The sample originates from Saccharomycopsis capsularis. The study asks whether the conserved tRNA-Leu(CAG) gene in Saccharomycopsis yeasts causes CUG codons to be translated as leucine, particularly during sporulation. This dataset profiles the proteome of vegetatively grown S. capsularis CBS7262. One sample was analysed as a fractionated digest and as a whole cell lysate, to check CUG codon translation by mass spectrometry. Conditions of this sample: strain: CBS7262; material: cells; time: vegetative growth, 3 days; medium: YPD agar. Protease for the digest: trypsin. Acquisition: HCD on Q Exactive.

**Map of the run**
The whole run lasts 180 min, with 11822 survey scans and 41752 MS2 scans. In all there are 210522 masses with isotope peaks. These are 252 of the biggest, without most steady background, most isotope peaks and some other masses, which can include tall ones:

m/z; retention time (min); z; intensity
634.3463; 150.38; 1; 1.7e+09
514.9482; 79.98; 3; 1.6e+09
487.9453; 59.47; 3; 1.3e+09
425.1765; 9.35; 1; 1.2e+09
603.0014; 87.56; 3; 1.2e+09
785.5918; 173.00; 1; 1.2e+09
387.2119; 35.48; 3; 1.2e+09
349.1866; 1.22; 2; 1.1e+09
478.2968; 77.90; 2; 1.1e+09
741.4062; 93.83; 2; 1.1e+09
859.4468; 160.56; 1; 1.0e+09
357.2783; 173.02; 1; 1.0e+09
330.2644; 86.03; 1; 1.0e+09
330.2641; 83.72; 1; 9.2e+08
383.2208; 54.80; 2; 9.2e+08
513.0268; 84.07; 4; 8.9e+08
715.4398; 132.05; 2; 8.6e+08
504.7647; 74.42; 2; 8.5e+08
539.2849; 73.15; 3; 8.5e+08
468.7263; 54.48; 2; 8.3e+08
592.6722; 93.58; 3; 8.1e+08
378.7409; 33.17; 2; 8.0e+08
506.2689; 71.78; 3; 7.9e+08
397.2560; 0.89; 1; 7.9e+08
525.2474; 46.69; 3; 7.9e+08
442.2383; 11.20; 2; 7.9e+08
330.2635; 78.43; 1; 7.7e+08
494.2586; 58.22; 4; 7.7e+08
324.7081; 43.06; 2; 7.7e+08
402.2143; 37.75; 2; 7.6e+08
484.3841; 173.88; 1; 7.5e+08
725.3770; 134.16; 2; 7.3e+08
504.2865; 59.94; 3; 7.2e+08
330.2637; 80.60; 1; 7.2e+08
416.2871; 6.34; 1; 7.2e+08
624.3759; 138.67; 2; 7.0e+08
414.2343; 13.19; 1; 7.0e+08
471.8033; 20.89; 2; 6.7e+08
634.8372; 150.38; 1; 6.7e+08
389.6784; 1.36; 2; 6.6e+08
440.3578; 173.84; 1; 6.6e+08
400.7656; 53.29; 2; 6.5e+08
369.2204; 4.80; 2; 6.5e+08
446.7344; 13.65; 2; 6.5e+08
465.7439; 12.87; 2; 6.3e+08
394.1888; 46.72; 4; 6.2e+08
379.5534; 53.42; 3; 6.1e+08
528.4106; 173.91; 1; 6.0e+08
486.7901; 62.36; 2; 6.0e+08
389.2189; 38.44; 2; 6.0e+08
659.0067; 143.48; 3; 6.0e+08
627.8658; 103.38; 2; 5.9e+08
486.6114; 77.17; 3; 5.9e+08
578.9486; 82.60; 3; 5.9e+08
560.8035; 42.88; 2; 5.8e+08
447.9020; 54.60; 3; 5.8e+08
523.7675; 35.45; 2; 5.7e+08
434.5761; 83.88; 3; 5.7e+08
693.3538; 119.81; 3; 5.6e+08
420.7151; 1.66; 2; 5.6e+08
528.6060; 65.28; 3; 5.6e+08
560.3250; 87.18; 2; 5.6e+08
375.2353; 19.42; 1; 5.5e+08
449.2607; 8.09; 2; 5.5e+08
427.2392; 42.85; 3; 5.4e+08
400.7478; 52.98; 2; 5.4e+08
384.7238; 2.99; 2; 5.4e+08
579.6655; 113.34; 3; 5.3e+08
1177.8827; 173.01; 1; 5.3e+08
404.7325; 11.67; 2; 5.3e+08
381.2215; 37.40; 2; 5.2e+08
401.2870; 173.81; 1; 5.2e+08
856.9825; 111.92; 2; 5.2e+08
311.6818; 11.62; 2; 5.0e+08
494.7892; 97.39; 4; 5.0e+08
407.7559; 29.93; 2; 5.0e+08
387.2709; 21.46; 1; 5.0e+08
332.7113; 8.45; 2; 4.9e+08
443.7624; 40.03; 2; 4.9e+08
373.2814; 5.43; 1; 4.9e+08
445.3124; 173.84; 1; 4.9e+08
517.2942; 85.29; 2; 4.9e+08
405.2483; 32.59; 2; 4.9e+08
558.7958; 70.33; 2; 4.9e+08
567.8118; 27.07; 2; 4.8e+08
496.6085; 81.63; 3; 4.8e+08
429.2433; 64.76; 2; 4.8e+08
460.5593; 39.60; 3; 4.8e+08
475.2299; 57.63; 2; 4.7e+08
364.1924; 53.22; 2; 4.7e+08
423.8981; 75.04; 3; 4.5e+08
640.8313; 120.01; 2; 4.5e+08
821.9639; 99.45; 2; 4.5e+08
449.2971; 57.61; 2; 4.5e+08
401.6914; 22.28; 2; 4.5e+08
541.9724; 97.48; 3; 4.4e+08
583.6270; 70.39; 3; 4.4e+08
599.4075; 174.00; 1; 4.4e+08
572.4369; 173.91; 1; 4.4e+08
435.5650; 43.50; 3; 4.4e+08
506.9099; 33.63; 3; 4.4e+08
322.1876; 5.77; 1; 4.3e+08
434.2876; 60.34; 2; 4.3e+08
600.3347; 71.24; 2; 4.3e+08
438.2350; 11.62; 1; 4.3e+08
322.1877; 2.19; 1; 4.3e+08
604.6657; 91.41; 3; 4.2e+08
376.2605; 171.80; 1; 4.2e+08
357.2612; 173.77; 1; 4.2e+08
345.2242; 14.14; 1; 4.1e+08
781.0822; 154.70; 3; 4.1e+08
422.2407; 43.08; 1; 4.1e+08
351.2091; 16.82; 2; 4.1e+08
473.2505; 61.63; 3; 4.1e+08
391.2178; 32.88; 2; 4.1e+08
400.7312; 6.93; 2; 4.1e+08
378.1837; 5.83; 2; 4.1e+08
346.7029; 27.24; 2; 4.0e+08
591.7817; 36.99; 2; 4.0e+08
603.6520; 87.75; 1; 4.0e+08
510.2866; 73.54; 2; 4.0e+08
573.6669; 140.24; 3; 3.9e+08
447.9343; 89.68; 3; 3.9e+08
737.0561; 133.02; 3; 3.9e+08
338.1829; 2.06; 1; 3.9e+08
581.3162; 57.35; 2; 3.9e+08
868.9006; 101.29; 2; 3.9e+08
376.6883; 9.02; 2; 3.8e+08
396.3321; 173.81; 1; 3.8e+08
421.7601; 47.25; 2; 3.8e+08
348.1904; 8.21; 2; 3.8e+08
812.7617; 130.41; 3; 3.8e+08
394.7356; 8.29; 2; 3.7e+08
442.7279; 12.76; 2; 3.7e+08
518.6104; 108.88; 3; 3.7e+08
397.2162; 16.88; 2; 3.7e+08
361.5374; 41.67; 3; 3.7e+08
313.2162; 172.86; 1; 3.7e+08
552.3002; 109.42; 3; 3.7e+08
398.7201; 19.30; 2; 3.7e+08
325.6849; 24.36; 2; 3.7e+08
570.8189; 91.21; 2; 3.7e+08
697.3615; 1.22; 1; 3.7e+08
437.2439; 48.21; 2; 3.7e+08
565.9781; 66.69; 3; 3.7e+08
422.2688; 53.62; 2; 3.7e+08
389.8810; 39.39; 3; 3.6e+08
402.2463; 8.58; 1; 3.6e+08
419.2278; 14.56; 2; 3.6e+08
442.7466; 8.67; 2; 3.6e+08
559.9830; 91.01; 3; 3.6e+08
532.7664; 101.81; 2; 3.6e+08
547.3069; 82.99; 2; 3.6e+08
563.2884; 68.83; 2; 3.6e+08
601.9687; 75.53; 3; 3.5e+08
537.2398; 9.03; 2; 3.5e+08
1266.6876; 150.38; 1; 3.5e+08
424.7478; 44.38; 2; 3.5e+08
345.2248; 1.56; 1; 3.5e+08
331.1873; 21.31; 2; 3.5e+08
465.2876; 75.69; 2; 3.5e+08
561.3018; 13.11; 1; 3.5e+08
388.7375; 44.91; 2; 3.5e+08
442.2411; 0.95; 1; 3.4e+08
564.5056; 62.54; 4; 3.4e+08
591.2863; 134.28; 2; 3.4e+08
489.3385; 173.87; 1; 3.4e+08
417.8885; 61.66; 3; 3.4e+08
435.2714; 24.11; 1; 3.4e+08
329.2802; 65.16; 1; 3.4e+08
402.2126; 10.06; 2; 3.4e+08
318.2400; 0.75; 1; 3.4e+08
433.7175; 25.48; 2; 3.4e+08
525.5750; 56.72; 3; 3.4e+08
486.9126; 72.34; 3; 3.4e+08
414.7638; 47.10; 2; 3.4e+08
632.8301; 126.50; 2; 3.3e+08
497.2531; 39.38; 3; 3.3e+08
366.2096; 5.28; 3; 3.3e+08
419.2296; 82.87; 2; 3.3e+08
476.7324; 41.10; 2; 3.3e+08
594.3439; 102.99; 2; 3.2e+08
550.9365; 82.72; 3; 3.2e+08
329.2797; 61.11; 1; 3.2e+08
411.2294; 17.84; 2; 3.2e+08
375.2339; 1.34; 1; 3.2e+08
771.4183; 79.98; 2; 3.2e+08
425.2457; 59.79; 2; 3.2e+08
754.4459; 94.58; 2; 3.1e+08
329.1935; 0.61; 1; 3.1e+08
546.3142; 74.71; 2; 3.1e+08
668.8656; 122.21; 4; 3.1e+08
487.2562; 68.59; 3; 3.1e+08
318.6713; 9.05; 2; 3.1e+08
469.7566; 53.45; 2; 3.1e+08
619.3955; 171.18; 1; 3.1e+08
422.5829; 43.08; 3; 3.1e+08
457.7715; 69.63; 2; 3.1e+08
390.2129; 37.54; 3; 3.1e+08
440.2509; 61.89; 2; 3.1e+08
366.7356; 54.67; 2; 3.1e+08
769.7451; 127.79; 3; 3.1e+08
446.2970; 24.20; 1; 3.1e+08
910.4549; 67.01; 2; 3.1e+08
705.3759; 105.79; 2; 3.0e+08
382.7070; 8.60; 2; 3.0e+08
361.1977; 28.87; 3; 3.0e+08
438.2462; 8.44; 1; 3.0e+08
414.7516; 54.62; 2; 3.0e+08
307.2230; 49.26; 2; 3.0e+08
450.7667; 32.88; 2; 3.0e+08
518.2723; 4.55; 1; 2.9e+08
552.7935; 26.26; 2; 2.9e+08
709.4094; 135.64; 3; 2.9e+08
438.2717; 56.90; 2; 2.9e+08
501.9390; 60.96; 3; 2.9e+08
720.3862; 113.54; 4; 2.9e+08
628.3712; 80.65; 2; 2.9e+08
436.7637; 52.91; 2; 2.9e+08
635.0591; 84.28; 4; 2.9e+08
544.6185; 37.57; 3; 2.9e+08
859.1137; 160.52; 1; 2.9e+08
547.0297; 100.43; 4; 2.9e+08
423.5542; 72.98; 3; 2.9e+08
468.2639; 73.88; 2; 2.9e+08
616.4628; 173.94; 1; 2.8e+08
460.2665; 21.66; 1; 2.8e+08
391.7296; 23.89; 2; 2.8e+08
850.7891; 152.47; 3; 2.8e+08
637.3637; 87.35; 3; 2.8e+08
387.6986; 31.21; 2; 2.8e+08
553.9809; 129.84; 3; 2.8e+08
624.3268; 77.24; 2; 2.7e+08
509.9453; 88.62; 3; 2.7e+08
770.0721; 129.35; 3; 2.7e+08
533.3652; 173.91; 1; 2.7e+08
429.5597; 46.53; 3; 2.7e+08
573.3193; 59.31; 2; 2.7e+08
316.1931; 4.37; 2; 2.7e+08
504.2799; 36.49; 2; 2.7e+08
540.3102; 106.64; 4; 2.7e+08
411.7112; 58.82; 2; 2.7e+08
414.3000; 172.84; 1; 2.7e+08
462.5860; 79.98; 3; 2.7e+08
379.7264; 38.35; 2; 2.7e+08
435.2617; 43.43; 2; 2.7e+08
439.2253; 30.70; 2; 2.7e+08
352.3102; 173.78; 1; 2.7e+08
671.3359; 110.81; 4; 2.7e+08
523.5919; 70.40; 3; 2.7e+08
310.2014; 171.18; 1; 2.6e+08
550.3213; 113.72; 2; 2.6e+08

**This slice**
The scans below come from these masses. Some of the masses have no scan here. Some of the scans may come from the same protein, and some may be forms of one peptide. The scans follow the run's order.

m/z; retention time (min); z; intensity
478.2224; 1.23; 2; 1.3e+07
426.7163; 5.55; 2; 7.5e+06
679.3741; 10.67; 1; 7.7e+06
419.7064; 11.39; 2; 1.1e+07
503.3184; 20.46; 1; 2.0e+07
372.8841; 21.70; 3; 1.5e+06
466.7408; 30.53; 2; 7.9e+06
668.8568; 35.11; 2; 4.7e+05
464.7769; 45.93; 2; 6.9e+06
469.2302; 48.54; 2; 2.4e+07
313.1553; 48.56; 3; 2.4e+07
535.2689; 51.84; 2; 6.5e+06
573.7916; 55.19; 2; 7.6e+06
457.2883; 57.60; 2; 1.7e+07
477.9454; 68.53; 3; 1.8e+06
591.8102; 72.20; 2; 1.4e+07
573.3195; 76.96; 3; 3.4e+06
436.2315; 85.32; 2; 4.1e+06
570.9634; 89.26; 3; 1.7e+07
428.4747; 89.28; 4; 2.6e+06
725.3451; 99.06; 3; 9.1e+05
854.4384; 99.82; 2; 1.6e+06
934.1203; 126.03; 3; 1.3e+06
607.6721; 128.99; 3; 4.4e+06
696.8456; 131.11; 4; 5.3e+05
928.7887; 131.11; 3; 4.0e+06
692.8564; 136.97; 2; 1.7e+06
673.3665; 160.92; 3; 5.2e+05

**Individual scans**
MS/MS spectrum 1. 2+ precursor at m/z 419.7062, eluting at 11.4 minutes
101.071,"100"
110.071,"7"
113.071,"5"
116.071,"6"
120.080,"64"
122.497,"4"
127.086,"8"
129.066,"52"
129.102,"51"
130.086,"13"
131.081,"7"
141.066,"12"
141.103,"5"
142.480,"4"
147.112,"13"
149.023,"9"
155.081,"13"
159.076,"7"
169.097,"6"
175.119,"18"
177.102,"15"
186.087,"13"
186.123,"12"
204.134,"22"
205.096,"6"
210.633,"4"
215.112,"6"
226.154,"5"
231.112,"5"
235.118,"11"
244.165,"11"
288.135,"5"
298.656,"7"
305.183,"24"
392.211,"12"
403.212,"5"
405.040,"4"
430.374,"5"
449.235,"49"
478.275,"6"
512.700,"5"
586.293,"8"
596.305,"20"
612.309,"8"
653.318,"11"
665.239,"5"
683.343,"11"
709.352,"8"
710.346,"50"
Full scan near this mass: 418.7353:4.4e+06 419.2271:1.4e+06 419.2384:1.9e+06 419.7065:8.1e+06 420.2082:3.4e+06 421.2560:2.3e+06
What each peak is: a2 = 101.071 | immonium F = 120.080 | b2 = 129.066 | y1-H2O = 129.102 | y1-NH3 = 130.086 | internal-TG-CO = 131.081 | internal-TG-H2O = 141.066 | y1 = 147.112 | internal-TG = 159.076 | internal-GF-CO = 177.102 | b3 = 186.087 | y2-H2O = 186.123 | y2 = 204.134 | internal-GF = 205.096 | y6^2 = 298.656 | y3 = 305.183 | y4 = 392.211 | y5 = 449.235 | y6 = 596.305 | y7 = 653.318 | y8 = 710.346
Call: GAGGFGSTGK
P(correct): 99%
Alternatives: -
Protein: Deoxyuridine 5'-triphosphate nucleotidohydrolase (DASC09_006660, A0AAV5QFA5, Saccharomycopsis crataegensis)

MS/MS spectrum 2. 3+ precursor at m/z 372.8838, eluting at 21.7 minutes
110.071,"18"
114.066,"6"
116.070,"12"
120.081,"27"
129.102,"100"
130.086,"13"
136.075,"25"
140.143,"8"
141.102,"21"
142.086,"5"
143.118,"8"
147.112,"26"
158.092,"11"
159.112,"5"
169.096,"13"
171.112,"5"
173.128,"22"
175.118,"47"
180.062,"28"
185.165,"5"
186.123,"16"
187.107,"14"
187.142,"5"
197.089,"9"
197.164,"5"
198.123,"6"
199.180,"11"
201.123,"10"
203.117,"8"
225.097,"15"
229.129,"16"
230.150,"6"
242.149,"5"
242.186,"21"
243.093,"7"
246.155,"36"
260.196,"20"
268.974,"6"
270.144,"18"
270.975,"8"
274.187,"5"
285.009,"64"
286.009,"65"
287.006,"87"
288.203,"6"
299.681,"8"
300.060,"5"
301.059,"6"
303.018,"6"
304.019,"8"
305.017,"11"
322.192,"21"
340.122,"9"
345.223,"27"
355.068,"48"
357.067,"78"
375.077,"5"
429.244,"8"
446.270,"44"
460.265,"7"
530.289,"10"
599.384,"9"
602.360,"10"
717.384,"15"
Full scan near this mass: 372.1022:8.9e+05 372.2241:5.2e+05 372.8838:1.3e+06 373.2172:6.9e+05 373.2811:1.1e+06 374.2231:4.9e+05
What each peak is: y1-NH3 = 158.092 | y1 = 175.118 | a2 = 187.142 | y2-NH3 = 229.129 | y2 = 246.155 | y3 = 345.223 | y4-NH3 = 429.244 | y4 = 446.270 | y6 = 602.360 | y7 = 717.384
Call: ITK[Carbamidomethyl]DGVTVAR
P(correct): 70%
Alternatives: something else (30%)
Protein: Chaperone ATPase (DASC09_038760, A0AAV5QPB2, Saccharomycopsis crataegensis), if the peptide is right

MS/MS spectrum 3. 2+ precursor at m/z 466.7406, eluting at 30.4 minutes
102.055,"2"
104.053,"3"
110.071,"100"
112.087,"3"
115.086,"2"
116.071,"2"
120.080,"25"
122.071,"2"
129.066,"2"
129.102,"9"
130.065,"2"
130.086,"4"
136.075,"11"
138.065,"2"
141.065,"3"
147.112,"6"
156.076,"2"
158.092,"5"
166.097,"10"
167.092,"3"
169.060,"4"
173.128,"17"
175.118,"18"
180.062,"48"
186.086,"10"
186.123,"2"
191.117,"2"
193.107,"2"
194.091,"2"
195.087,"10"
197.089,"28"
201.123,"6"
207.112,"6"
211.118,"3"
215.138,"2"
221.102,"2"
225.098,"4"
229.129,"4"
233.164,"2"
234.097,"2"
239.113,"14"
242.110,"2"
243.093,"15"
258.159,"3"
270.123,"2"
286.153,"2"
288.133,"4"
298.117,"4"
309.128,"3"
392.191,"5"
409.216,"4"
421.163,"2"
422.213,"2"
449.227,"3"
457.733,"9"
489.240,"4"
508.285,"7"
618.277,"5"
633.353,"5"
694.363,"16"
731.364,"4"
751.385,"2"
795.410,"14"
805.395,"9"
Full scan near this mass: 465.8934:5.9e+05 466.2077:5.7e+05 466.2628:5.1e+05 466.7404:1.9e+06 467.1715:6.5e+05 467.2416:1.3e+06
What each peak is: immonium H = 110.071 | immonium R-NH3 = 112.087 | immonium Y = 136.075 | y1-NH3 = 158.092 | y1 = 175.118 | a2 = 211.118 | b2-H2O = 221.102 | y2-NH3 = 229.129 | b2 = 239.113 | internal-WV-CO = 258.159 | internal-TW-H2O = 270.123 | internal-WV = 286.153 | internal-TW = 288.133 | y3-NH3 = 392.191 | y3 = 409.216 | parent-H2O^2 = 457.733 | y4 = 508.285 | y5 = 694.363 | y6 = 795.410
Call: HTWVYAR
P(correct): 99%
Alternatives: -
Protein: Ion-transporting P-type ATPase (DASC09_003270, A0AAV5QEF8, Saccharomycopsis crataegensis)

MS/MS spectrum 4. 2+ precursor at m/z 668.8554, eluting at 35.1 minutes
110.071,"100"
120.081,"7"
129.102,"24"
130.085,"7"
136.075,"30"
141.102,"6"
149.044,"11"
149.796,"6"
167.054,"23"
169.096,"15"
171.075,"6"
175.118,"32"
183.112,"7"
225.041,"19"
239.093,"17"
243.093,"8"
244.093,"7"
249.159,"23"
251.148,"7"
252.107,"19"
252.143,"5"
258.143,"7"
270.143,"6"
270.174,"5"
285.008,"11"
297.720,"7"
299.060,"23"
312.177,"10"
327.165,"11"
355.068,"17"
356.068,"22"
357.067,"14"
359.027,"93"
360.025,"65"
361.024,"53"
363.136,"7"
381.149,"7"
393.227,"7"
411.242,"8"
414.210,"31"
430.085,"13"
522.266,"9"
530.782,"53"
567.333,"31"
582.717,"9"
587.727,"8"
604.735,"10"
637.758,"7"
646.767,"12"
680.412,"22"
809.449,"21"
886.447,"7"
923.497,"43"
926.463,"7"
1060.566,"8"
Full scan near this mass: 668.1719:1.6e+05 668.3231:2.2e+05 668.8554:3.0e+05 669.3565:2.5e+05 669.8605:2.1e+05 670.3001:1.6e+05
What each peak is: immonium H = 110.071 | immonium Y = 136.075 | y1 = 175.118 | a2 = 249.159 | y2 = 312.177 | y3 = 411.242 | b3 = 414.210 | y9-NH3^2 = 522.266 | y9^2 = 530.782 | y5 = 567.333 | y7 = 809.449 | y8 = 923.497 | b8 = 926.463 | y9 = 1060.566
Call: YLHNE[Methyl]VGVVHR
P(correct): 50%
Alternatives: something else (50%)
Protein: Serine/threonine protein kinase (DASC09_012830, A0AAV5QIH7, Saccharomycopsis crataegensis), if the peptide is right

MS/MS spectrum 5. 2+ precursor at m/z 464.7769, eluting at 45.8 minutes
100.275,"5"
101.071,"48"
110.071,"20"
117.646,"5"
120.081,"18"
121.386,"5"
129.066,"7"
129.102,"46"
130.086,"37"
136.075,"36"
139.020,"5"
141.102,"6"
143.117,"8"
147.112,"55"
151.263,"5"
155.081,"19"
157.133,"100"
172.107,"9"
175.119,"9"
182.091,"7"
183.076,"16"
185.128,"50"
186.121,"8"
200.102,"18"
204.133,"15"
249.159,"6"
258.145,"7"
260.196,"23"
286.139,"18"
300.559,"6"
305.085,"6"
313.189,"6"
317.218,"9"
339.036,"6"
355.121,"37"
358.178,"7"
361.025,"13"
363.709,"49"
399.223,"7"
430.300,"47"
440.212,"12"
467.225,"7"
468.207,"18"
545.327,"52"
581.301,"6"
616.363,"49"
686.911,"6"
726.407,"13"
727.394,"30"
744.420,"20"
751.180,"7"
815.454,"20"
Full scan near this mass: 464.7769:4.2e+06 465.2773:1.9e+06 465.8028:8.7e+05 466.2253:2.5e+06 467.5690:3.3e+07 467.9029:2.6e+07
What each peak is: immonium Q = 101.071 | y1-H2O = 129.102 | y1-NH3 = 130.086 | y1 = 147.112 | a2 = 157.133 | internal-AQ-CO = 172.107 | b2 = 185.128 | internal-AQ = 200.102 | y2 = 260.196 | internal-DGL = 286.139 | b3 = 313.189 | y7-H2O^2 = 363.709 | y8-H2O^2 = 399.223 | y4 = 430.300 | y5 = 545.327 | y6 = 616.363 | y7-H2O = 726.407 | y7-NH3 = 727.394 | y7 = 744.420 | y8 = 815.454
Call: LAQADGLLK
P(correct): 99%
Alternatives: -
Protein: 40S ribosomal protein S21 (DASC09_016710, A0AAV5QI46, Saccharomycopsis crataegensis)

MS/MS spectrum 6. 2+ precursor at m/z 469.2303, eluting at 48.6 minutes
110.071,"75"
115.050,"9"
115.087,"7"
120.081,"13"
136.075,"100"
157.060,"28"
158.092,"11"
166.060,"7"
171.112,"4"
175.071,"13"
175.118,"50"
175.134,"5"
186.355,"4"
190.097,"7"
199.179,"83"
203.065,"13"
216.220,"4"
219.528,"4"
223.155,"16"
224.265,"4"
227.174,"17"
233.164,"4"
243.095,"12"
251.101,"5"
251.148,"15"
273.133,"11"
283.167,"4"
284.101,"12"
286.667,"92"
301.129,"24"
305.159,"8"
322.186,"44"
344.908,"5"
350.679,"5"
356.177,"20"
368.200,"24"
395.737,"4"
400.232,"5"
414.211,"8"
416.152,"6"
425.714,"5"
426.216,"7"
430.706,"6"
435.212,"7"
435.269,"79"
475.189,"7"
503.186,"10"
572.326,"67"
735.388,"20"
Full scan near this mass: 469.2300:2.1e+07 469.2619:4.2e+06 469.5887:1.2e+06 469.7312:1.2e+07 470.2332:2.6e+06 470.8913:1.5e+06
What each peak is: immonium H = 110.071 | immonium F = 120.081 | immonium Y = 136.075 | y1-NH3 = 158.092 | a2 = 175.071 | y1 = 175.118 | b2 = 203.065 | internal-HL-CO = 223.155 | b4-H2O^2 = 243.095 | internal-HL = 251.148 | internal-YH-CO = 273.133 | y4^2 = 286.667 | internal-YH = 301.129 | y2-NH3 = 305.159 | y2 = 322.186 | y5^2 = 368.200 | internal-YHL = 414.211 | internal-DYH = 416.152 | y6^2 = 425.714 | y3 = 435.269 | a4 = 475.189 | b4 = 503.186 | y4 = 572.326 | y5 = 735.388
Call: SDYHLFR
P(correct): 99%
Alternatives: -
Protein: Translation initiation factor eIF4E (DASC09_033030, A0AAV5QMH3, Saccharomycopsis crataegensis)

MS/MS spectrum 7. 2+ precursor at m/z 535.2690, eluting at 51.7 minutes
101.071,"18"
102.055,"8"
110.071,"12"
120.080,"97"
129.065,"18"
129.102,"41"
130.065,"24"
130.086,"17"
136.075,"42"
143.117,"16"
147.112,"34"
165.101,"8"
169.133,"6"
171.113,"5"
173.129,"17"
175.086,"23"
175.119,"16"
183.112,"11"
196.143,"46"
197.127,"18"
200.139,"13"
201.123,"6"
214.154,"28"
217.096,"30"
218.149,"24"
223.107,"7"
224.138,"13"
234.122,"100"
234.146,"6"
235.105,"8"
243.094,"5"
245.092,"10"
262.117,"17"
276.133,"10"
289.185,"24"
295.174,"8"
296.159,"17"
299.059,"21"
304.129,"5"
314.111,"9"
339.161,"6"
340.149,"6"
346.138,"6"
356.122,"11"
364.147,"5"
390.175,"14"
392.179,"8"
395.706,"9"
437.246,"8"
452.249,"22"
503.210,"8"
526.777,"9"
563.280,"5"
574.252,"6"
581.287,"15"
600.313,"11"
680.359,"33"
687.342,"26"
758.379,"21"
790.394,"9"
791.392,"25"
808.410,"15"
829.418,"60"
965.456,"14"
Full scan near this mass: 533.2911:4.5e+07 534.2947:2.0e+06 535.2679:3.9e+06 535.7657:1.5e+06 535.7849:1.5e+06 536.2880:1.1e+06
What each peak is: immonium Q = 101.071 | immonium E = 102.055 | immonium F = 120.080 | y1-H2O = 129.102 | y1-NH3 = 130.086 | immonium Y = 136.075 | y1 = 147.112 | y2-H2O = 200.139 | y2-NH3 = 201.123 | y2 = 218.149 | a2 = 234.122 | internal-YA = 235.105 | b2-NH3 = 245.092 | b2 = 262.117 | internal-FQ = 276.133 | y3 = 289.185 | internal-EYA-H2O = 346.138 | internal-EYA = 364.147 | b3 = 390.175 | internal-VEY = 392.179 | y7-H2O^2 = 395.706 | y4 = 452.249 | y5-H2O = 563.280 | y5 = 581.287 | y6 = 680.359 | y7-NH3 = 791.392 | y7 = 808.410
Call: NFQVEYAAK
P(correct): 99%
Alternatives: -
Protein: Proteasome core particle subunit alpha 7 (DASC09_046260, A0AAV5QRD8, Saccharomycopsis crataegensis)
Apparently also in the isolation window: QIAASYVYR (2+, m/z 535.78): y1 = 175.119 | y3 = 437.246 | y4 = 600.313 | y5 = 687.342 | y6 = 758.379 | y7 = 829.418

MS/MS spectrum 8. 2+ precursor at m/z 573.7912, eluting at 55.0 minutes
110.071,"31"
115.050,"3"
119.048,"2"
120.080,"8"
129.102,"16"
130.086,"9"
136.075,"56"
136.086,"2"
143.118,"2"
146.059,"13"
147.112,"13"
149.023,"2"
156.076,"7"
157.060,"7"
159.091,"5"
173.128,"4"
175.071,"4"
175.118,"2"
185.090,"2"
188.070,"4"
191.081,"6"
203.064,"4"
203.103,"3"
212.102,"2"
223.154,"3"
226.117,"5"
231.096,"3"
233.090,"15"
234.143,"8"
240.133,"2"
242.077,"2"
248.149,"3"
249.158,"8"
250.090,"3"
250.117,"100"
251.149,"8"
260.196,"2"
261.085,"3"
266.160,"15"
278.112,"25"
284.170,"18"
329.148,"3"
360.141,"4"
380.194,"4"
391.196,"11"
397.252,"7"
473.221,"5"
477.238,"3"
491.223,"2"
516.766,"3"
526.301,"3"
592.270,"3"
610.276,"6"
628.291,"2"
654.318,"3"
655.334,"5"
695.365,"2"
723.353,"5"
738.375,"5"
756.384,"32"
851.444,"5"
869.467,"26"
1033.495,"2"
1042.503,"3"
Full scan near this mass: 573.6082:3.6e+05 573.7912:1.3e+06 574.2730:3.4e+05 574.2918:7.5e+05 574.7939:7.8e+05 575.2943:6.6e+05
What each peak is: immonium H = 110.071 | y1-H2O = 129.102 | y1-NH3 = 130.086 | immonium Y = 136.075 | y1 = 147.112 | internal-TE-CO = 203.103 | internal-LH-CO = 223.154 | internal-TE = 231.096 | a2 = 250.117 | internal-LH = 251.149 | b2-NH3 = 261.085 | y2-H2O = 266.160 | b2 = 278.112 | y2 = 284.170 | internal-TEE = 360.141 | internal-ELH = 380.194 | b3 = 391.196 | y3 = 397.252 | internal-ITEE = 473.221 | y8^2 = 516.766 | y4 = 526.301 | y5 = 655.334 | y6-H2O = 738.375 | y6 = 756.384 | y7 = 869.467
Call: NYITEELHK
P(correct): 99%
Alternatives: -
Protein: arginine--tRNA ligase (DASC09_018230, A0AAV5QK22, Saccharomycopsis crataegensis)

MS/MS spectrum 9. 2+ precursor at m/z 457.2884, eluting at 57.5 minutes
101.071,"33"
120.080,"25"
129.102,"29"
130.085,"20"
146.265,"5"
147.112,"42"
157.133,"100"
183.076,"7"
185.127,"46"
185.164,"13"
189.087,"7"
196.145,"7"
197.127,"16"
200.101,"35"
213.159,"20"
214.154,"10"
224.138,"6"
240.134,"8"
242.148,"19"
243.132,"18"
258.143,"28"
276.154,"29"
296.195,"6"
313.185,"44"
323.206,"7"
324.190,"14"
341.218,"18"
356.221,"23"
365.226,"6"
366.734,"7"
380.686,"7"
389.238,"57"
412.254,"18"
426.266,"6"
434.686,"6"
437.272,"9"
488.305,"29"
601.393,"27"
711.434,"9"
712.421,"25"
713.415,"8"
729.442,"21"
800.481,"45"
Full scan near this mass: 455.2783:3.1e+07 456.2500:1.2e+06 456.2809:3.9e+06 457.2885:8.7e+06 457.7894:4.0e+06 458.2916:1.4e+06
What each peak is: immonium Q = 101.071 | y1-H2O = 129.102 | y1-NH3 = 130.085 | y1 = 147.112 | a2 = 157.133 | b2 = 185.127 | internal-LV-CO = 185.164 | internal-AQ = 200.101 | internal-LV = 213.159 | internal-QL-CO = 214.154 | internal-QL = 242.148 | internal-LE = 243.132 | y2-H2O = 258.143 | y2 = 276.154 | b3 = 313.185 | internal-QLV = 341.218 | y6-H2O^2 = 356.221 | y6^2 = 365.226 | y3 = 389.238 | internal-AQLV = 412.254 | b4 = 426.266 | y4 = 488.305 | y5 = 601.393 | y6-H2O = 711.434 | y6-NH3 = 712.421 | y6 = 729.442 | y7 = 800.481
Call: IAQLVLEK
P(correct): 99%
Alternatives: -
Protein: Deoxyuridine 5'-triphosphate nucleotidohydrolase (DASC09_006660, A0AAV5QFA5, Saccharomycopsis crataegensis)

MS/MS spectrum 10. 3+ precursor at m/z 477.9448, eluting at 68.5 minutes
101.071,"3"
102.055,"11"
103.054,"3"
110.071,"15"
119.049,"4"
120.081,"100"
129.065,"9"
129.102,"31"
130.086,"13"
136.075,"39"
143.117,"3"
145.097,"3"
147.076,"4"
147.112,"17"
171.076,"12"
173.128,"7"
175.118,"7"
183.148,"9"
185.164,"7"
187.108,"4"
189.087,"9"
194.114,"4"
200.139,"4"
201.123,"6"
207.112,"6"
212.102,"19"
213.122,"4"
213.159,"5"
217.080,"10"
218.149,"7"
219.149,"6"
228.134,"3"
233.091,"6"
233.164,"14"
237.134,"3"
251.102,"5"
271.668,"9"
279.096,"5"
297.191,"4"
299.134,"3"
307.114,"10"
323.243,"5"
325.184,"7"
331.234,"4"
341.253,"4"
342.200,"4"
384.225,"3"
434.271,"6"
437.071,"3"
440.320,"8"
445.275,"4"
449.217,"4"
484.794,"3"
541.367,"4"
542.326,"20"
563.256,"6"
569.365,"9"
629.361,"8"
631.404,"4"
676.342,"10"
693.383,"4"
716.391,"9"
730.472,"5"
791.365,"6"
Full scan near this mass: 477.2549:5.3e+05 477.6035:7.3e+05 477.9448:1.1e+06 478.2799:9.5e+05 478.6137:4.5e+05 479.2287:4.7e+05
What each peak is: immonium E = 102.055 | immonium F = 120.081 | y1-H2O = 129.102 | y1-NH3 = 130.086 | y1 = 147.112 | y2-H2O = 200.139 | y2-NH3 = 201.123 | y2 = 218.149 | y5^2 = 271.668 | internal-SPN = 299.134 | b3-H2O = 323.243 | internal-PNI = 325.184 | y3 = 331.234 | b3 = 341.253 | internal-IVE = 342.200 | b4 = 440.320 | y4 = 445.275 | a5 = 541.367 | y5 = 542.326 | b5 = 569.365 | y6 = 629.361 | y7 = 716.391
Call: KVIVEFSSPNIAK
P(correct): 99%
Alternatives: -
Protein: arginine--tRNA ligase (DASC09_018230, A0AAV5QK22, Saccharomycopsis crataegensis)

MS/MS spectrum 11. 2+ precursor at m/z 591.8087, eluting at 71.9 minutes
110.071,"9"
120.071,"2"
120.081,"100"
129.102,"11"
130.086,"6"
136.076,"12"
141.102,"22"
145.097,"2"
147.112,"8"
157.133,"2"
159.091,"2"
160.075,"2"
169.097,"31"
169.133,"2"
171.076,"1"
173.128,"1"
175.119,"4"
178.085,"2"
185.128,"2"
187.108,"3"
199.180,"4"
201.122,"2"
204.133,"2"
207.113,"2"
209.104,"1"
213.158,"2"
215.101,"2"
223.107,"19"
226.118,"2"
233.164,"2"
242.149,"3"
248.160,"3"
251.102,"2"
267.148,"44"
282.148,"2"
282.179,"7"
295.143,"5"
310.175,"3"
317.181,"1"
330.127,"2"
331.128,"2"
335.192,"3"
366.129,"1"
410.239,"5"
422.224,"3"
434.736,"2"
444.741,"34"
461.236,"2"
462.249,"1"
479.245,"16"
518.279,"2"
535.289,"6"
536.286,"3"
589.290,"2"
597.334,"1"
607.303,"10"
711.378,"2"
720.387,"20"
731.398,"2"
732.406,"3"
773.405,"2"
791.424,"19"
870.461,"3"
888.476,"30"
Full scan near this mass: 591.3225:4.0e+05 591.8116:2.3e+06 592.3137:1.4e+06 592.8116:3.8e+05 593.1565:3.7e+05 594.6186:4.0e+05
What each peak is: -
Call: unknown

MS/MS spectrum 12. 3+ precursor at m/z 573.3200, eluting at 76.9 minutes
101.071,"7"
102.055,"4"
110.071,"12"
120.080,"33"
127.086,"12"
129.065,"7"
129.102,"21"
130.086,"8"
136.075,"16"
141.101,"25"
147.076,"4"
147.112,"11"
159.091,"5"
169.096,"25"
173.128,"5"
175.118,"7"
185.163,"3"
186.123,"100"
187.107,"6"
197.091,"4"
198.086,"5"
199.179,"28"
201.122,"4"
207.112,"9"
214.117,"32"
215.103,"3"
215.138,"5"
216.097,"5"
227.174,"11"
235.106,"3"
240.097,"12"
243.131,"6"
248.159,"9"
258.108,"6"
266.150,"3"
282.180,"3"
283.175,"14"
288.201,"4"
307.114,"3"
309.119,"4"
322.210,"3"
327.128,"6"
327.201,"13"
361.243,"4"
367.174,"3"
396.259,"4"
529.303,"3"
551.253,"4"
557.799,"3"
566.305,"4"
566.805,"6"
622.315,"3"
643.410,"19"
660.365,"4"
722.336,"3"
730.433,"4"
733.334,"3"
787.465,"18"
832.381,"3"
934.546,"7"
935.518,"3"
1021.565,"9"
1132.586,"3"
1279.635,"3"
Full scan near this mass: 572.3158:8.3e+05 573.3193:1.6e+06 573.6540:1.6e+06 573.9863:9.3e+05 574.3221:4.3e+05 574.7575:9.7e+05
What each peak is: immonium Q = 101.071 | immonium E = 102.055 | immonium F = 120.080 | y1-H2O = 129.102 | y1-NH3 = 130.086 | y1 = 147.112 | a2 = 186.123 | b2-NH3 = 197.091 | internal-QS-H2O = 198.086 | internal-LI-CO = 199.179 | internal-SF-CO = 207.112 | b2 = 214.117 | internal-IT = 215.138 | internal-QS = 216.097 | internal-LI = 227.174 | internal-SF = 235.106 | internal-EQ-H2O = 240.097 | internal-IE = 243.131 | y2 = 248.159 | internal-EQ = 258.108 | internal-PK[Carbamidomethyl] = 283.175 | y5^2 = 322.210 | b3 = 327.201 | y3 = 361.243 | internal-PK[Carbamidomethyl]I = 396.259 | y10-H2O^2 = 566.305 | y10-NH3^2 = 566.805 | y5 = 643.410 | y7 = 787.465 | y9 = 1021.565 | y10-NH3 = 1132.586
Call: NVLIEQSFGSPK[Carbamidomethyl]ITK
P(correct): 75%
Alternatives: something else (25%)
Protein: Chaperone ATPase (DASC09_038760, A0AAV5QPB2, Saccharomycopsis crataegensis), if the peptide is right

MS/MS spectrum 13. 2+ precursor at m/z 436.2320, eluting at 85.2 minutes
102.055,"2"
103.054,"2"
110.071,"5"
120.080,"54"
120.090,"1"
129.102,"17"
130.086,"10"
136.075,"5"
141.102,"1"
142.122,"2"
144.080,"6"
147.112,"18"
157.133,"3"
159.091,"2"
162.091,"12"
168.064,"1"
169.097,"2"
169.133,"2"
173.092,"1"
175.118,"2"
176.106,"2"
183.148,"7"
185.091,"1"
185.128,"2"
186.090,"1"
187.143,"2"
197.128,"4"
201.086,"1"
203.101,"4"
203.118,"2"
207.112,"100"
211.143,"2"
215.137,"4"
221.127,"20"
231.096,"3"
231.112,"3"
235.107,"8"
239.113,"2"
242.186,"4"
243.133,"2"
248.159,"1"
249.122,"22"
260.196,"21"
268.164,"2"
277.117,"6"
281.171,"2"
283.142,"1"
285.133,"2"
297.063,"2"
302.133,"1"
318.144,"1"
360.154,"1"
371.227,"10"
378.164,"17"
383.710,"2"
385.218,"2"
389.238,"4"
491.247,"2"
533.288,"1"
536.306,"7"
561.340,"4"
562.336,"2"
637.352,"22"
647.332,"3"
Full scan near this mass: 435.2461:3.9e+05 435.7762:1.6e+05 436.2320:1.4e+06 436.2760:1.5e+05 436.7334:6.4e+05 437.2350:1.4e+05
What each peak is: immonium E = 102.055 | immonium F = 120.080 | y1-H2O = 129.102 | y1-NH3 = 130.086 | y1 = 147.112 | a2 = 207.112 | internal-EL-CO = 215.137 | internal-FT-CO = 221.127 | internal-FT-H2O = 231.112 | b2 = 235.107 | y2-H2O = 242.186 | internal-EL = 243.133 | internal-FT = 249.122 | y2 = 260.196 | internal-FE = 277.117 | b3-H2O = 318.144 | internal-TFE-H2O = 360.154 | y3-H2O = 371.227 | internal-TFE = 378.164 | y6-H2O^2 = 383.710 | y3 = 389.238 | internal-TFEL = 491.247 | y4 = 536.306 | y5 = 637.352
Call: SFTFELK
P(correct): 98%
Alternatives: -
Protein: Large ribosomal subunit protein uL11m (DASC09_006430, A0AAV5QEQ4, Saccharomycopsis crataegensis)

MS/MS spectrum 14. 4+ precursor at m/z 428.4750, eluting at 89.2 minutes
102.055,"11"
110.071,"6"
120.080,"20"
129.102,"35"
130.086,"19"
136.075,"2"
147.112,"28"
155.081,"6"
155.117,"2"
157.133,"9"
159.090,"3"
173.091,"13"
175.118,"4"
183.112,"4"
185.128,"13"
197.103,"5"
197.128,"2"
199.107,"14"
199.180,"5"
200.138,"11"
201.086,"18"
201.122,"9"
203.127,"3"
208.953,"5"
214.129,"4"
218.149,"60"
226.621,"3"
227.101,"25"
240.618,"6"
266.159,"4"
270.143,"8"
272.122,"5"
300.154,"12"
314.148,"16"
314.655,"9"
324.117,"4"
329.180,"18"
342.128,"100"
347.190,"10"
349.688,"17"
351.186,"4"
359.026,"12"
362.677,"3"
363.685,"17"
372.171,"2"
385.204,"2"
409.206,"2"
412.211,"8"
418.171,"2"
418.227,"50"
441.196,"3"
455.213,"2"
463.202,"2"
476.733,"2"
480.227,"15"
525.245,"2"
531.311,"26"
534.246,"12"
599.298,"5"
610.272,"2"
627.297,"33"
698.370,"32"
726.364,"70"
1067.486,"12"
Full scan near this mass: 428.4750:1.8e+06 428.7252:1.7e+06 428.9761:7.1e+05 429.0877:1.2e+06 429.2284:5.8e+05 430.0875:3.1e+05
What each peak is: immonium E = 102.055 | immonium H = 110.071 | immonium F = 120.080 | y1-H2O = 129.102 | y1-NH3 = 130.086 | y1 = 147.112 | internal-LA-CO = 157.133 | internal-AE-CO = 173.091 | internal-LA = 185.128 | b2-NH3 = 197.103 | internal-VP = 197.128 | internal-PE-CO = 199.107 | y2-H2O = 200.138 | internal-AE = 201.086 | y2-NH3 = 201.122 | b2 = 214.129 | y2 = 218.149 | internal-PE = 227.101 | b4^2 = 240.618 | y5^2 = 266.159 | internal-AEA = 272.122 | b5^2 = 314.148 | internal-PED-H2O = 324.117 | y3-H2O = 329.180 | internal-PED = 342.128 | y3 = 347.190 | b3 = 351.186 | b6^2 = 363.685 | internal-LAEA = 385.204 | b7^2 = 412.211 | y4 = 418.227 | internal-VPED = 441.196 | internal-PEDL = 455.213 | b4-NH3 = 463.202 | b8^2 = 476.733 | b4 = 480.227 | b9-H2O^2 = 525.245 | y5 = 531.311 | b9^2 = 534.246 | a5 = 599.298 | b5-NH3 = 610.272 | b5 = 627.297 | a6 = 698.370 | b6 = 726.364 | b9 = 1067.486
Call: GRHEFVPEDLLAEAK
P(correct): 99%
Alternatives: -
Protein: Proteasome core particle subunit alpha 7 (DASC09_046260, A0AAV5QRD8, Saccharomycopsis crataegensis)

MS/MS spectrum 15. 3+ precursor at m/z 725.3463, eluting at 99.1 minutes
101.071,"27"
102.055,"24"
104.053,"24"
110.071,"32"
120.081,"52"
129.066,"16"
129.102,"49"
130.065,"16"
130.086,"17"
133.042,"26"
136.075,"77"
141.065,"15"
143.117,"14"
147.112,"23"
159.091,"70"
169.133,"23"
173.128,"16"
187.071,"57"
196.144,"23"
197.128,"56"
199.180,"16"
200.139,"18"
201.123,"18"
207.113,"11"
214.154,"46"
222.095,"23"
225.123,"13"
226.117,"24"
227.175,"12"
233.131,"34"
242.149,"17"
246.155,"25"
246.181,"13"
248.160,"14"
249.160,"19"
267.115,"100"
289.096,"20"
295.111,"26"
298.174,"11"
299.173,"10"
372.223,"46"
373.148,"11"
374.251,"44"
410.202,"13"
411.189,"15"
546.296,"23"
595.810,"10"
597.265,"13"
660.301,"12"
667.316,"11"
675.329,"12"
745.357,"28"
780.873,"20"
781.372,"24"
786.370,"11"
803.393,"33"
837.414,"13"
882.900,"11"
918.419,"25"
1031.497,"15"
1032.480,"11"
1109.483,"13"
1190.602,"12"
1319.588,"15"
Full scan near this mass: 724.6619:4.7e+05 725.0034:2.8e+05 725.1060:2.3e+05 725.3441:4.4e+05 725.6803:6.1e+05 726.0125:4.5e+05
What each peak is: a1 = 101.071 | immonium E = 102.055 | y1-H2O = 129.102 | y1-NH3 = 130.086 | immonium C(cam) = 133.042 | y1 = 147.112 | immonium W = 159.091 | a2 = 214.154 | b2-NH3 = 225.123 | b2 = 242.149 | b3 = 299.173 | internal-GEW = 373.148 | y3 = 374.251 | b4-H2O = 410.202 | b4-NH3 = 411.189 | y5 = 546.296 | b5-NH3 = 597.265 | y11^2 = 660.301 | b6-H2O = 667.316 | y6 = 675.329 | y13^2 = 745.357 | y14^2 = 780.873 | y14^2+i = 781.372 | y7-NH3 = 786.370 | y7 = 803.393 | b8-H2O = 837.414 | y8 = 918.419 | y9 = 1031.497 | y11 = 1319.588
Call: QLGEWAGLC[Carbamidomethyl]QLDQEGN[Deamidated]ARK
P(correct): 99%
Alternatives: -
Protein: 40S ribosomal protein S12 (DASC09_016530, A0AAV5QHS4, Saccharomycopsis crataegensis)

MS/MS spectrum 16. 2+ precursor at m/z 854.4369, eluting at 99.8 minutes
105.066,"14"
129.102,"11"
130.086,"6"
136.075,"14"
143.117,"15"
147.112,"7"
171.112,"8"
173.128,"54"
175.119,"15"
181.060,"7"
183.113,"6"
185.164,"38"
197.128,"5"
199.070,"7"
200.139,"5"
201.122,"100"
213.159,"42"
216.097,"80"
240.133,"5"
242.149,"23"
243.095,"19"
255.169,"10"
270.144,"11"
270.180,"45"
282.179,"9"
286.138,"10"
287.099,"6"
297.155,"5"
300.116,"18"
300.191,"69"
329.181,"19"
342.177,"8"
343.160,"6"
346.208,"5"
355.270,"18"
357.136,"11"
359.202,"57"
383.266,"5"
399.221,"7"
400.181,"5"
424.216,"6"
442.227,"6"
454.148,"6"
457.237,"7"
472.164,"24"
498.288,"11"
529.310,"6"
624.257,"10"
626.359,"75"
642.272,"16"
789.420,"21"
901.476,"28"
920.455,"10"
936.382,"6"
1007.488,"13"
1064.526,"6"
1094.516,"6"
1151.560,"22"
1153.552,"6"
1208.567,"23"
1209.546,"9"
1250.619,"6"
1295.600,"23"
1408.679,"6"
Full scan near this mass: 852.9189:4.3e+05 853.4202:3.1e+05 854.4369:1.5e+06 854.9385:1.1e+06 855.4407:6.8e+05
What each peak is: immonium Y = 136.075 | internal-GL-CO = 143.117 | internal-GL = 171.112 | a2 = 173.128 | y1 = 175.119 | b2-H2O = 183.113 | internal-IV-CO = 185.164 | b2 = 201.122 | internal-IV = 213.159 | b3-H2O = 282.179 | b3 = 300.191 | y3-NH3 = 342.177 | y3 = 359.202 | y5 = 529.310 | y6 = 626.359 | y7 = 789.420 | y8 = 920.455 | y9 = 1007.488 | y10 = 1094.516 | y11 = 1151.560 | y12 = 1208.567 | y13 = 1295.600 | y14 = 1408.679
Call: SIVLSGGSSMYPGLPSR
P(correct): 99%
Alternatives: -
Protein: Actin-related protein 2 (DASC09_033370, A0AAV5QMI6, Saccharomycopsis crataegensis)

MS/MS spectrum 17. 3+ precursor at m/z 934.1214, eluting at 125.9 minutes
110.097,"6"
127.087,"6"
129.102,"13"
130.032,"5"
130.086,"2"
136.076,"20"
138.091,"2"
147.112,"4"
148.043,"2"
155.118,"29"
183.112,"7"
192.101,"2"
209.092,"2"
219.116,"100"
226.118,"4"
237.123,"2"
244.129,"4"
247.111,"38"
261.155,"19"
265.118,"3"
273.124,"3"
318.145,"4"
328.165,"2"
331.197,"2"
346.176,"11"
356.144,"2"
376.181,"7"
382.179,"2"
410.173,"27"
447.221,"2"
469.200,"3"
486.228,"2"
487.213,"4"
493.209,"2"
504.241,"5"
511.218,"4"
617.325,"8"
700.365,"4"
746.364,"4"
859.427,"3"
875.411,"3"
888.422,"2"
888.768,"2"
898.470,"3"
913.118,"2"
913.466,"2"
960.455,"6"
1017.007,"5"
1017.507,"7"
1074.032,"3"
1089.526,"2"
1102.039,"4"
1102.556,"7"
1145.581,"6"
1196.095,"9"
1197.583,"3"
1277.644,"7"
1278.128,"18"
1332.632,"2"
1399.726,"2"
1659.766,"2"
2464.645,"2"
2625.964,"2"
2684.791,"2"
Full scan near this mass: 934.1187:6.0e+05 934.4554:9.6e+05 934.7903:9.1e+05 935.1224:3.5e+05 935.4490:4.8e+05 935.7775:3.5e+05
What each peak is: y1-H2O = 129.102 | y1-NH3 = 130.086 | immonium Y = 136.076 | y1 = 147.112 | y2-NH3 = 244.129 | y2 = 261.155 | y3 = 376.181 | y4-H2O = 486.228 | y4-NH3 = 487.213 | y4 = 504.241 | y5 = 617.325 | y6 = 746.364 | y14^2 = 859.427 | y7 = 875.411 | y16^2 = 960.455 | y17^2 = 1017.007 | y17^2+i = 1017.507 | y9 = 1089.526
Call: M[Oxidation]IYTSGVISDITREETLEELQDNK
P(correct): 75%
Alternatives: M[Oxidation]IYSTGVISDITREETLEELQDNK (15%)
The peaks leave doubt about the order of one residue pair.
Protein: sphingolipid C(9)-methyltransferase (DASC09_027870, A0AAV5QLG9, Saccharomycopsis crataegensis), if the peptide is right

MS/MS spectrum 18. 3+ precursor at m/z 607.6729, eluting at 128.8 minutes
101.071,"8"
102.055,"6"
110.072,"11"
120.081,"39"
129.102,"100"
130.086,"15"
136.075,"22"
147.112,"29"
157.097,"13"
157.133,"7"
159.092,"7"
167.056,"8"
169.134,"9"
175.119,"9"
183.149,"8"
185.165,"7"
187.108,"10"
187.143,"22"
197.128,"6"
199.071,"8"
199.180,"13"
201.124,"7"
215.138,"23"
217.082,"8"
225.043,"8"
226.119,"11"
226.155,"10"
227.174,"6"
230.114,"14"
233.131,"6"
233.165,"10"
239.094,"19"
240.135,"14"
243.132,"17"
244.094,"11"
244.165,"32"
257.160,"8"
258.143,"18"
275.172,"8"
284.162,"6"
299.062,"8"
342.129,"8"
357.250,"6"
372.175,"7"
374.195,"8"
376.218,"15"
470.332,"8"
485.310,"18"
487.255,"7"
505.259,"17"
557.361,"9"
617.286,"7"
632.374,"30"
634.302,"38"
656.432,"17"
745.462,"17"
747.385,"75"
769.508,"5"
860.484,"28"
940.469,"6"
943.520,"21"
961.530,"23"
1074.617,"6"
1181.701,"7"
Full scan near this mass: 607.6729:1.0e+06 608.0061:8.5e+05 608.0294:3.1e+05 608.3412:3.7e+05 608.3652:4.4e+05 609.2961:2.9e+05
What each peak is: immonium Q = 101.071 | immonium E = 102.055 | immonium F = 120.081 | y1-H2O = 129.102 | y1-NH3 = 130.086 | y1 = 147.112 | internal-TI-CO = 187.143 | internal-TI-H2O = 197.128 | internal-DT-H2O = 199.071 | internal-IL-CO = 199.180 | internal-TV = 201.124 | internal-TI = 215.138 | internal-DT = 217.082 | internal-IL = 227.174 | internal-TQ = 230.114 | internal-LE = 243.132 | y2-H2O = 257.160 | y2-NH3 = 258.143 | y2 = 275.172 | internal-LEE = 372.175 | y6^2 = 374.195 | y3 = 376.218 | b5 = 485.310 | y4-H2O = 487.255 | y4 = 505.259 | b6 = 632.374 | y5 = 634.302 | b7 = 745.462 | y6 = 747.385 | b8 = 860.484 | b9-H2O = 943.520 | b9 = 961.530 | b10 = 1074.617
Call: KGTVVFLDTILEETQK
P(correct): 99%
Alternatives: -
Protein: arginine--tRNA ligase (DASC09_018230, A0AAV5QK22, Saccharomycopsis crataegensis)

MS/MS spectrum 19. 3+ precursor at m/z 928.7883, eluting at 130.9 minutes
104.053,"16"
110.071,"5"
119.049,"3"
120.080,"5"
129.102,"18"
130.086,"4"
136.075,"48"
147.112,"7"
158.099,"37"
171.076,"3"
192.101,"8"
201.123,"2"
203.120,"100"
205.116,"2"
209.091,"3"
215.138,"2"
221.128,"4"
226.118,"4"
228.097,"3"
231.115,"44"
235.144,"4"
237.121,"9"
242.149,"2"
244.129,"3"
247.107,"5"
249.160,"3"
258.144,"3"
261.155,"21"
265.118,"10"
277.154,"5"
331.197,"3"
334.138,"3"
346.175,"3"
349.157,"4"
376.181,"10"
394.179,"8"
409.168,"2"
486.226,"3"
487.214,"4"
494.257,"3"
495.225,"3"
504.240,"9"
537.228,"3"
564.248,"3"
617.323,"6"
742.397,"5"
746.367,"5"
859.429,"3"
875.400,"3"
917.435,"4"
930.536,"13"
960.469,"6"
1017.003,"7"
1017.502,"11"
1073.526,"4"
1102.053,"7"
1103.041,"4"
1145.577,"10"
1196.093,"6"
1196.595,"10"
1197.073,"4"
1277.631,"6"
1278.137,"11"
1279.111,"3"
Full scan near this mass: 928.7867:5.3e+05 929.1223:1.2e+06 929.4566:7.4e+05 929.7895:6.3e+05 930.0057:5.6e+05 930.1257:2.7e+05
What each peak is: immonium M = 104.053 | y1-H2O = 129.102 | y1-NH3 = 130.086 | immonium Y = 136.075 | y1 = 147.112 | y2-NH3 = 244.129 | y2 = 261.155 | y3 = 376.181 | internal-YTSG = 409.168 | y4-H2O = 486.226 | y4-NH3 = 487.214 | y4 = 504.240 | y5 = 617.323 | y6 = 746.367 | y14^2 = 859.429 | y7 = 875.400 | y16^2 = 960.469 | y17^2 = 1017.003 | y17^2+i = 1017.502 | b21-H2O^2 = 1196.093 | b21-H2O^2+i = 1196.595
Call: MIYTSGVISDITREETLEELQDNK
P(correct): 85%
Alternatives: something else (15%)
Protein: sphingolipid C(9)-methyltransferase (DASC09_027870, A0AAV5QLG9, Saccharomycopsis crataegensis)

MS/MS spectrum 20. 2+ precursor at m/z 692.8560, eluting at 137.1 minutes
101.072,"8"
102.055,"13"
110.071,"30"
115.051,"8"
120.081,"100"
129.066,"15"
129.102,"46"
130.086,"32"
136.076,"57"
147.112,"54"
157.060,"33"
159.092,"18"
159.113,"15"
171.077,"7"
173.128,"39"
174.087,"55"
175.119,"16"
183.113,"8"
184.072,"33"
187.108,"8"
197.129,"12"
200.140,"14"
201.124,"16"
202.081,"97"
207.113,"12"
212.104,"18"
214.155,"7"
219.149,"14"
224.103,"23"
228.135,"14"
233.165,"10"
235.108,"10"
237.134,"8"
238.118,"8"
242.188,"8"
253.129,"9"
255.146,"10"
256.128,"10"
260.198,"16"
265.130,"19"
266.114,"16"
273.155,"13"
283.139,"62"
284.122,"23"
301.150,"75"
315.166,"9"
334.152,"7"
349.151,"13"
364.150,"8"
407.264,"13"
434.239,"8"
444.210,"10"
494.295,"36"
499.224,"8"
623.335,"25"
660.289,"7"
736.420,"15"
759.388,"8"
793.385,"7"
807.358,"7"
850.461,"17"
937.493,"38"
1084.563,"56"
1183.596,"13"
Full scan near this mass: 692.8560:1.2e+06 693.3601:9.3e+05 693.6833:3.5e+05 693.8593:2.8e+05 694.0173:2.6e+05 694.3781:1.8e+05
What each peak is: immonium E = 102.055 | immonium F = 120.081 | y1-H2O = 129.102 | y1-NH3 = 130.086 | y1 = 147.112 | internal-SV-CO = 159.113 | a2 = 174.087 | b2-H2O = 184.072 | internal-SV = 187.108 | internal-NI-CO = 200.140 | b2 = 202.081 | internal-FS-CO = 207.113 | internal-NI = 228.135 | internal-FS = 235.108 | y2-H2O = 242.188 | y2 = 260.198 | a3 = 273.155 | b3-H2O = 283.139 | b3-NH3 = 284.122 | b3 = 301.150 | internal-SNI = 315.166 | internal-FSN = 349.151 | internal-ESF = 364.150 | y3 = 407.264 | internal-SNIE = 444.210 | y4 = 494.295 | y5 = 623.335 | y6 = 736.420 | y7 = 850.461 | y8 = 937.493 | y9 = 1084.563
Call: NSVFSNIESFIK
P(correct): 99%
Alternatives: -
Protein: GTPase-activating protein (DASC09_012670, A0AAV5QGN5, Saccharomycopsis crataegensis)

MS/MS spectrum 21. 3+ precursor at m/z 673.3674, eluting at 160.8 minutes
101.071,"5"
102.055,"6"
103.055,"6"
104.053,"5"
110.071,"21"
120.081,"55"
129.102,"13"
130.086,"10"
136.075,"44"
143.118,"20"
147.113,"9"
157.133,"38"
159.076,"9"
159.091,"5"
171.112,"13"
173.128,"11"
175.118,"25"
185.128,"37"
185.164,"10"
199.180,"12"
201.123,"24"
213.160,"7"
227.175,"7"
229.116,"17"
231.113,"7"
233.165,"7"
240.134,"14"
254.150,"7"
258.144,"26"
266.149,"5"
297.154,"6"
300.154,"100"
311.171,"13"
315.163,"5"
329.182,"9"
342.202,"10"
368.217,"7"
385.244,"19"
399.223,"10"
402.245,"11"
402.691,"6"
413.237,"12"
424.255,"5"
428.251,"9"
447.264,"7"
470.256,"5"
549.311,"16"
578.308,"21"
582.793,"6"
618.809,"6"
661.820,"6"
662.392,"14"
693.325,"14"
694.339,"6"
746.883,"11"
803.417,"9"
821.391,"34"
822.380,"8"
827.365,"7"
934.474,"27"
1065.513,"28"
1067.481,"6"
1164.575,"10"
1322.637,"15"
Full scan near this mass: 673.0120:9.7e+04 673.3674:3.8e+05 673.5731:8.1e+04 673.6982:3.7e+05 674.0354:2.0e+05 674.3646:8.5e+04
What each peak is: immonium Q = 101.071 | immonium M = 104.053 | internal-IG-CO = 143.118 | a2 = 157.133 | internal-SA = 159.076 | internal-IG = 171.112 | internal-IS-CO = 173.128 | y1 = 175.118 | b2 = 185.128 | internal-LI-CO = 199.180 | internal-IS = 201.123 | internal-LI = 227.175 | internal-DL = 229.116 | internal-VM = 231.113 | internal-GIS-H2O = 240.134 | internal-GIS = 258.144 | b3 = 300.154 | internal-GISA = 329.182 | internal-DLI = 342.202 | a4 = 385.244 | internal-DLIG = 399.223 | y7-NH3^2 = 402.691 | b4 = 413.237 | y4 = 447.264 | y5 = 578.308 | y10^2 = 582.793 | y12^2 = 661.820 | y6 = 693.325 | y14^2 = 746.883 | y15^2 = 803.417 | y7 = 821.391 | y8 = 934.474 | y9 = 1065.513 | y10 = 1164.575 | y12 = 1322.637
Call: IADLIGISAVMIQDMSGKR
P(correct): 99%
Alternatives: -
Protein: arginine--tRNA ligase (DASC09_018230, A0AAV5QK22, Saccharomycopsis crataegensis)

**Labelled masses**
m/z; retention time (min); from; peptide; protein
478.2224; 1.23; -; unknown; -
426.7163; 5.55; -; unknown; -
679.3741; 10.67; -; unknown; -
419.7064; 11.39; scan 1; GAGGFGSTGK; Deoxyuridine 5'-triphosphate nucleotidohydrolase (A0AAV5QFA5)
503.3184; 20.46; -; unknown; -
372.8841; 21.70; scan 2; ITK[Carbamidomethyl]DGVTVAR (uncertain); Chaperone ATPase (A0AAV5QPB2), if the peptide is right
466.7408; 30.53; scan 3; HTWVYAR; Ion-transporting P-type ATPase (A0AAV5QEF8)
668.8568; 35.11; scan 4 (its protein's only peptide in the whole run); YLHNE[Methyl]VGVVHR (only a guess); Serine/threonine protein kinase (A0AAV5QIH7), if the peptide is right (rests on one peptide)
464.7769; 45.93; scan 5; LAQADGLLK; 40S ribosomal protein S21 (A0AAV5QI46)
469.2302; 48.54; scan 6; SDYHLFR; Translation initiation factor eIF4E (A0AAV5QMH3)
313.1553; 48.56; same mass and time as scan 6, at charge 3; SDYHLFR; Translation initiation factor eIF4E (A0AAV5QMH3)
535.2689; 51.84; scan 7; NFQVEYAAK; Proteasome core particle subunit alpha 7 (A0AAV5QRD8)
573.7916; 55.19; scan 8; NYITEELHK; arginine--tRNA ligase (A0AAV5QK22)
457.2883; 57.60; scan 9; IAQLVLEK; Deoxyuridine 5'-triphosphate nucleotidohydrolase (A0AAV5QFA5)
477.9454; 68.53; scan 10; KVIVEFSSPNIAK; arginine--tRNA ligase (A0AAV5QK22)
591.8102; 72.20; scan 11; unknown; -
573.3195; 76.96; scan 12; NVLIEQSFGSPK[Carbamidomethyl]ITK (uncertain); Chaperone ATPase (A0AAV5QPB2), if the peptide is right
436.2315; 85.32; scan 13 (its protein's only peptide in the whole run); SFTFELK; Large ribosomal subunit protein uL11m (A0AAV5QEQ4) (rests on one peptide)
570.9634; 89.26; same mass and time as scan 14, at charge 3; GRHEFVPEDLLAEAK; Proteasome core particle subunit alpha 7 (A0AAV5QRD8)
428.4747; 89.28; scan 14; GRHEFVPEDLLAEAK; Proteasome core particle subunit alpha 7 (A0AAV5QRD8)
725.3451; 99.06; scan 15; QLGEWAGLC[Carbamidomethyl]QLDQEGN[Deamidated]ARK; 40S ribosomal protein S12 (A0AAV5QHS4)
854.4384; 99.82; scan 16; SIVLSGGSSMYPGLPSR; Actin-related protein 2 (A0AAV5QMI6)
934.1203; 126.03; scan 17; M[Oxidation]IYTSGVISDITREETLEELQDNK (uncertain); sphingolipid C(9)-methyltransferase (A0AAV5QLG9), if the peptide is right
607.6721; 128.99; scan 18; KGTVVFLDTILEETQK; arginine--tRNA ligase (A0AAV5QK22)
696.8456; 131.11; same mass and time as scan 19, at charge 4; MIYTSGVISDITREETLEELQDNK; sphingolipid C(9)-methyltransferase (A0AAV5QLG9)
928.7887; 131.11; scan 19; MIYTSGVISDITREETLEELQDNK; sphingolipid C(9)-methyltransferase (A0AAV5QLG9)
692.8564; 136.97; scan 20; NSVFSNIESFIK; GTPase-activating protein (A0AAV5QGN5)
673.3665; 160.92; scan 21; IADLIGISAVMIQDMSGKR; arginine--tRNA ligase (A0AAV5QK22)

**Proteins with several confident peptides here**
- Scans 1 and 9: 2 peptides of Deoxyuridine 5'-triphosphate nucleotidohydrolase (DASC09_006660, A0AAV5QFA5, Saccharomycopsis crataegensis). These scans cover residues 120-127 and 147-156 of its 156 residues.
- Scans 7 and 14: 2 peptides of Proteasome core particle subunit alpha 7 (DASC09_046260, A0AAV5QRD8, Saccharomycopsis crataegensis). These scans cover residues 21-29 and 223-237 of its 261 residues.
- Scans 8, 10, 18 and 21: 4 peptides of arginine--tRNA ligase (DASC09_018230, A0AAV5QK22, Saccharomycopsis crataegensis). These scans cover residues 37-45, 144-156, 414-429 and 451-469 of its 608 residues.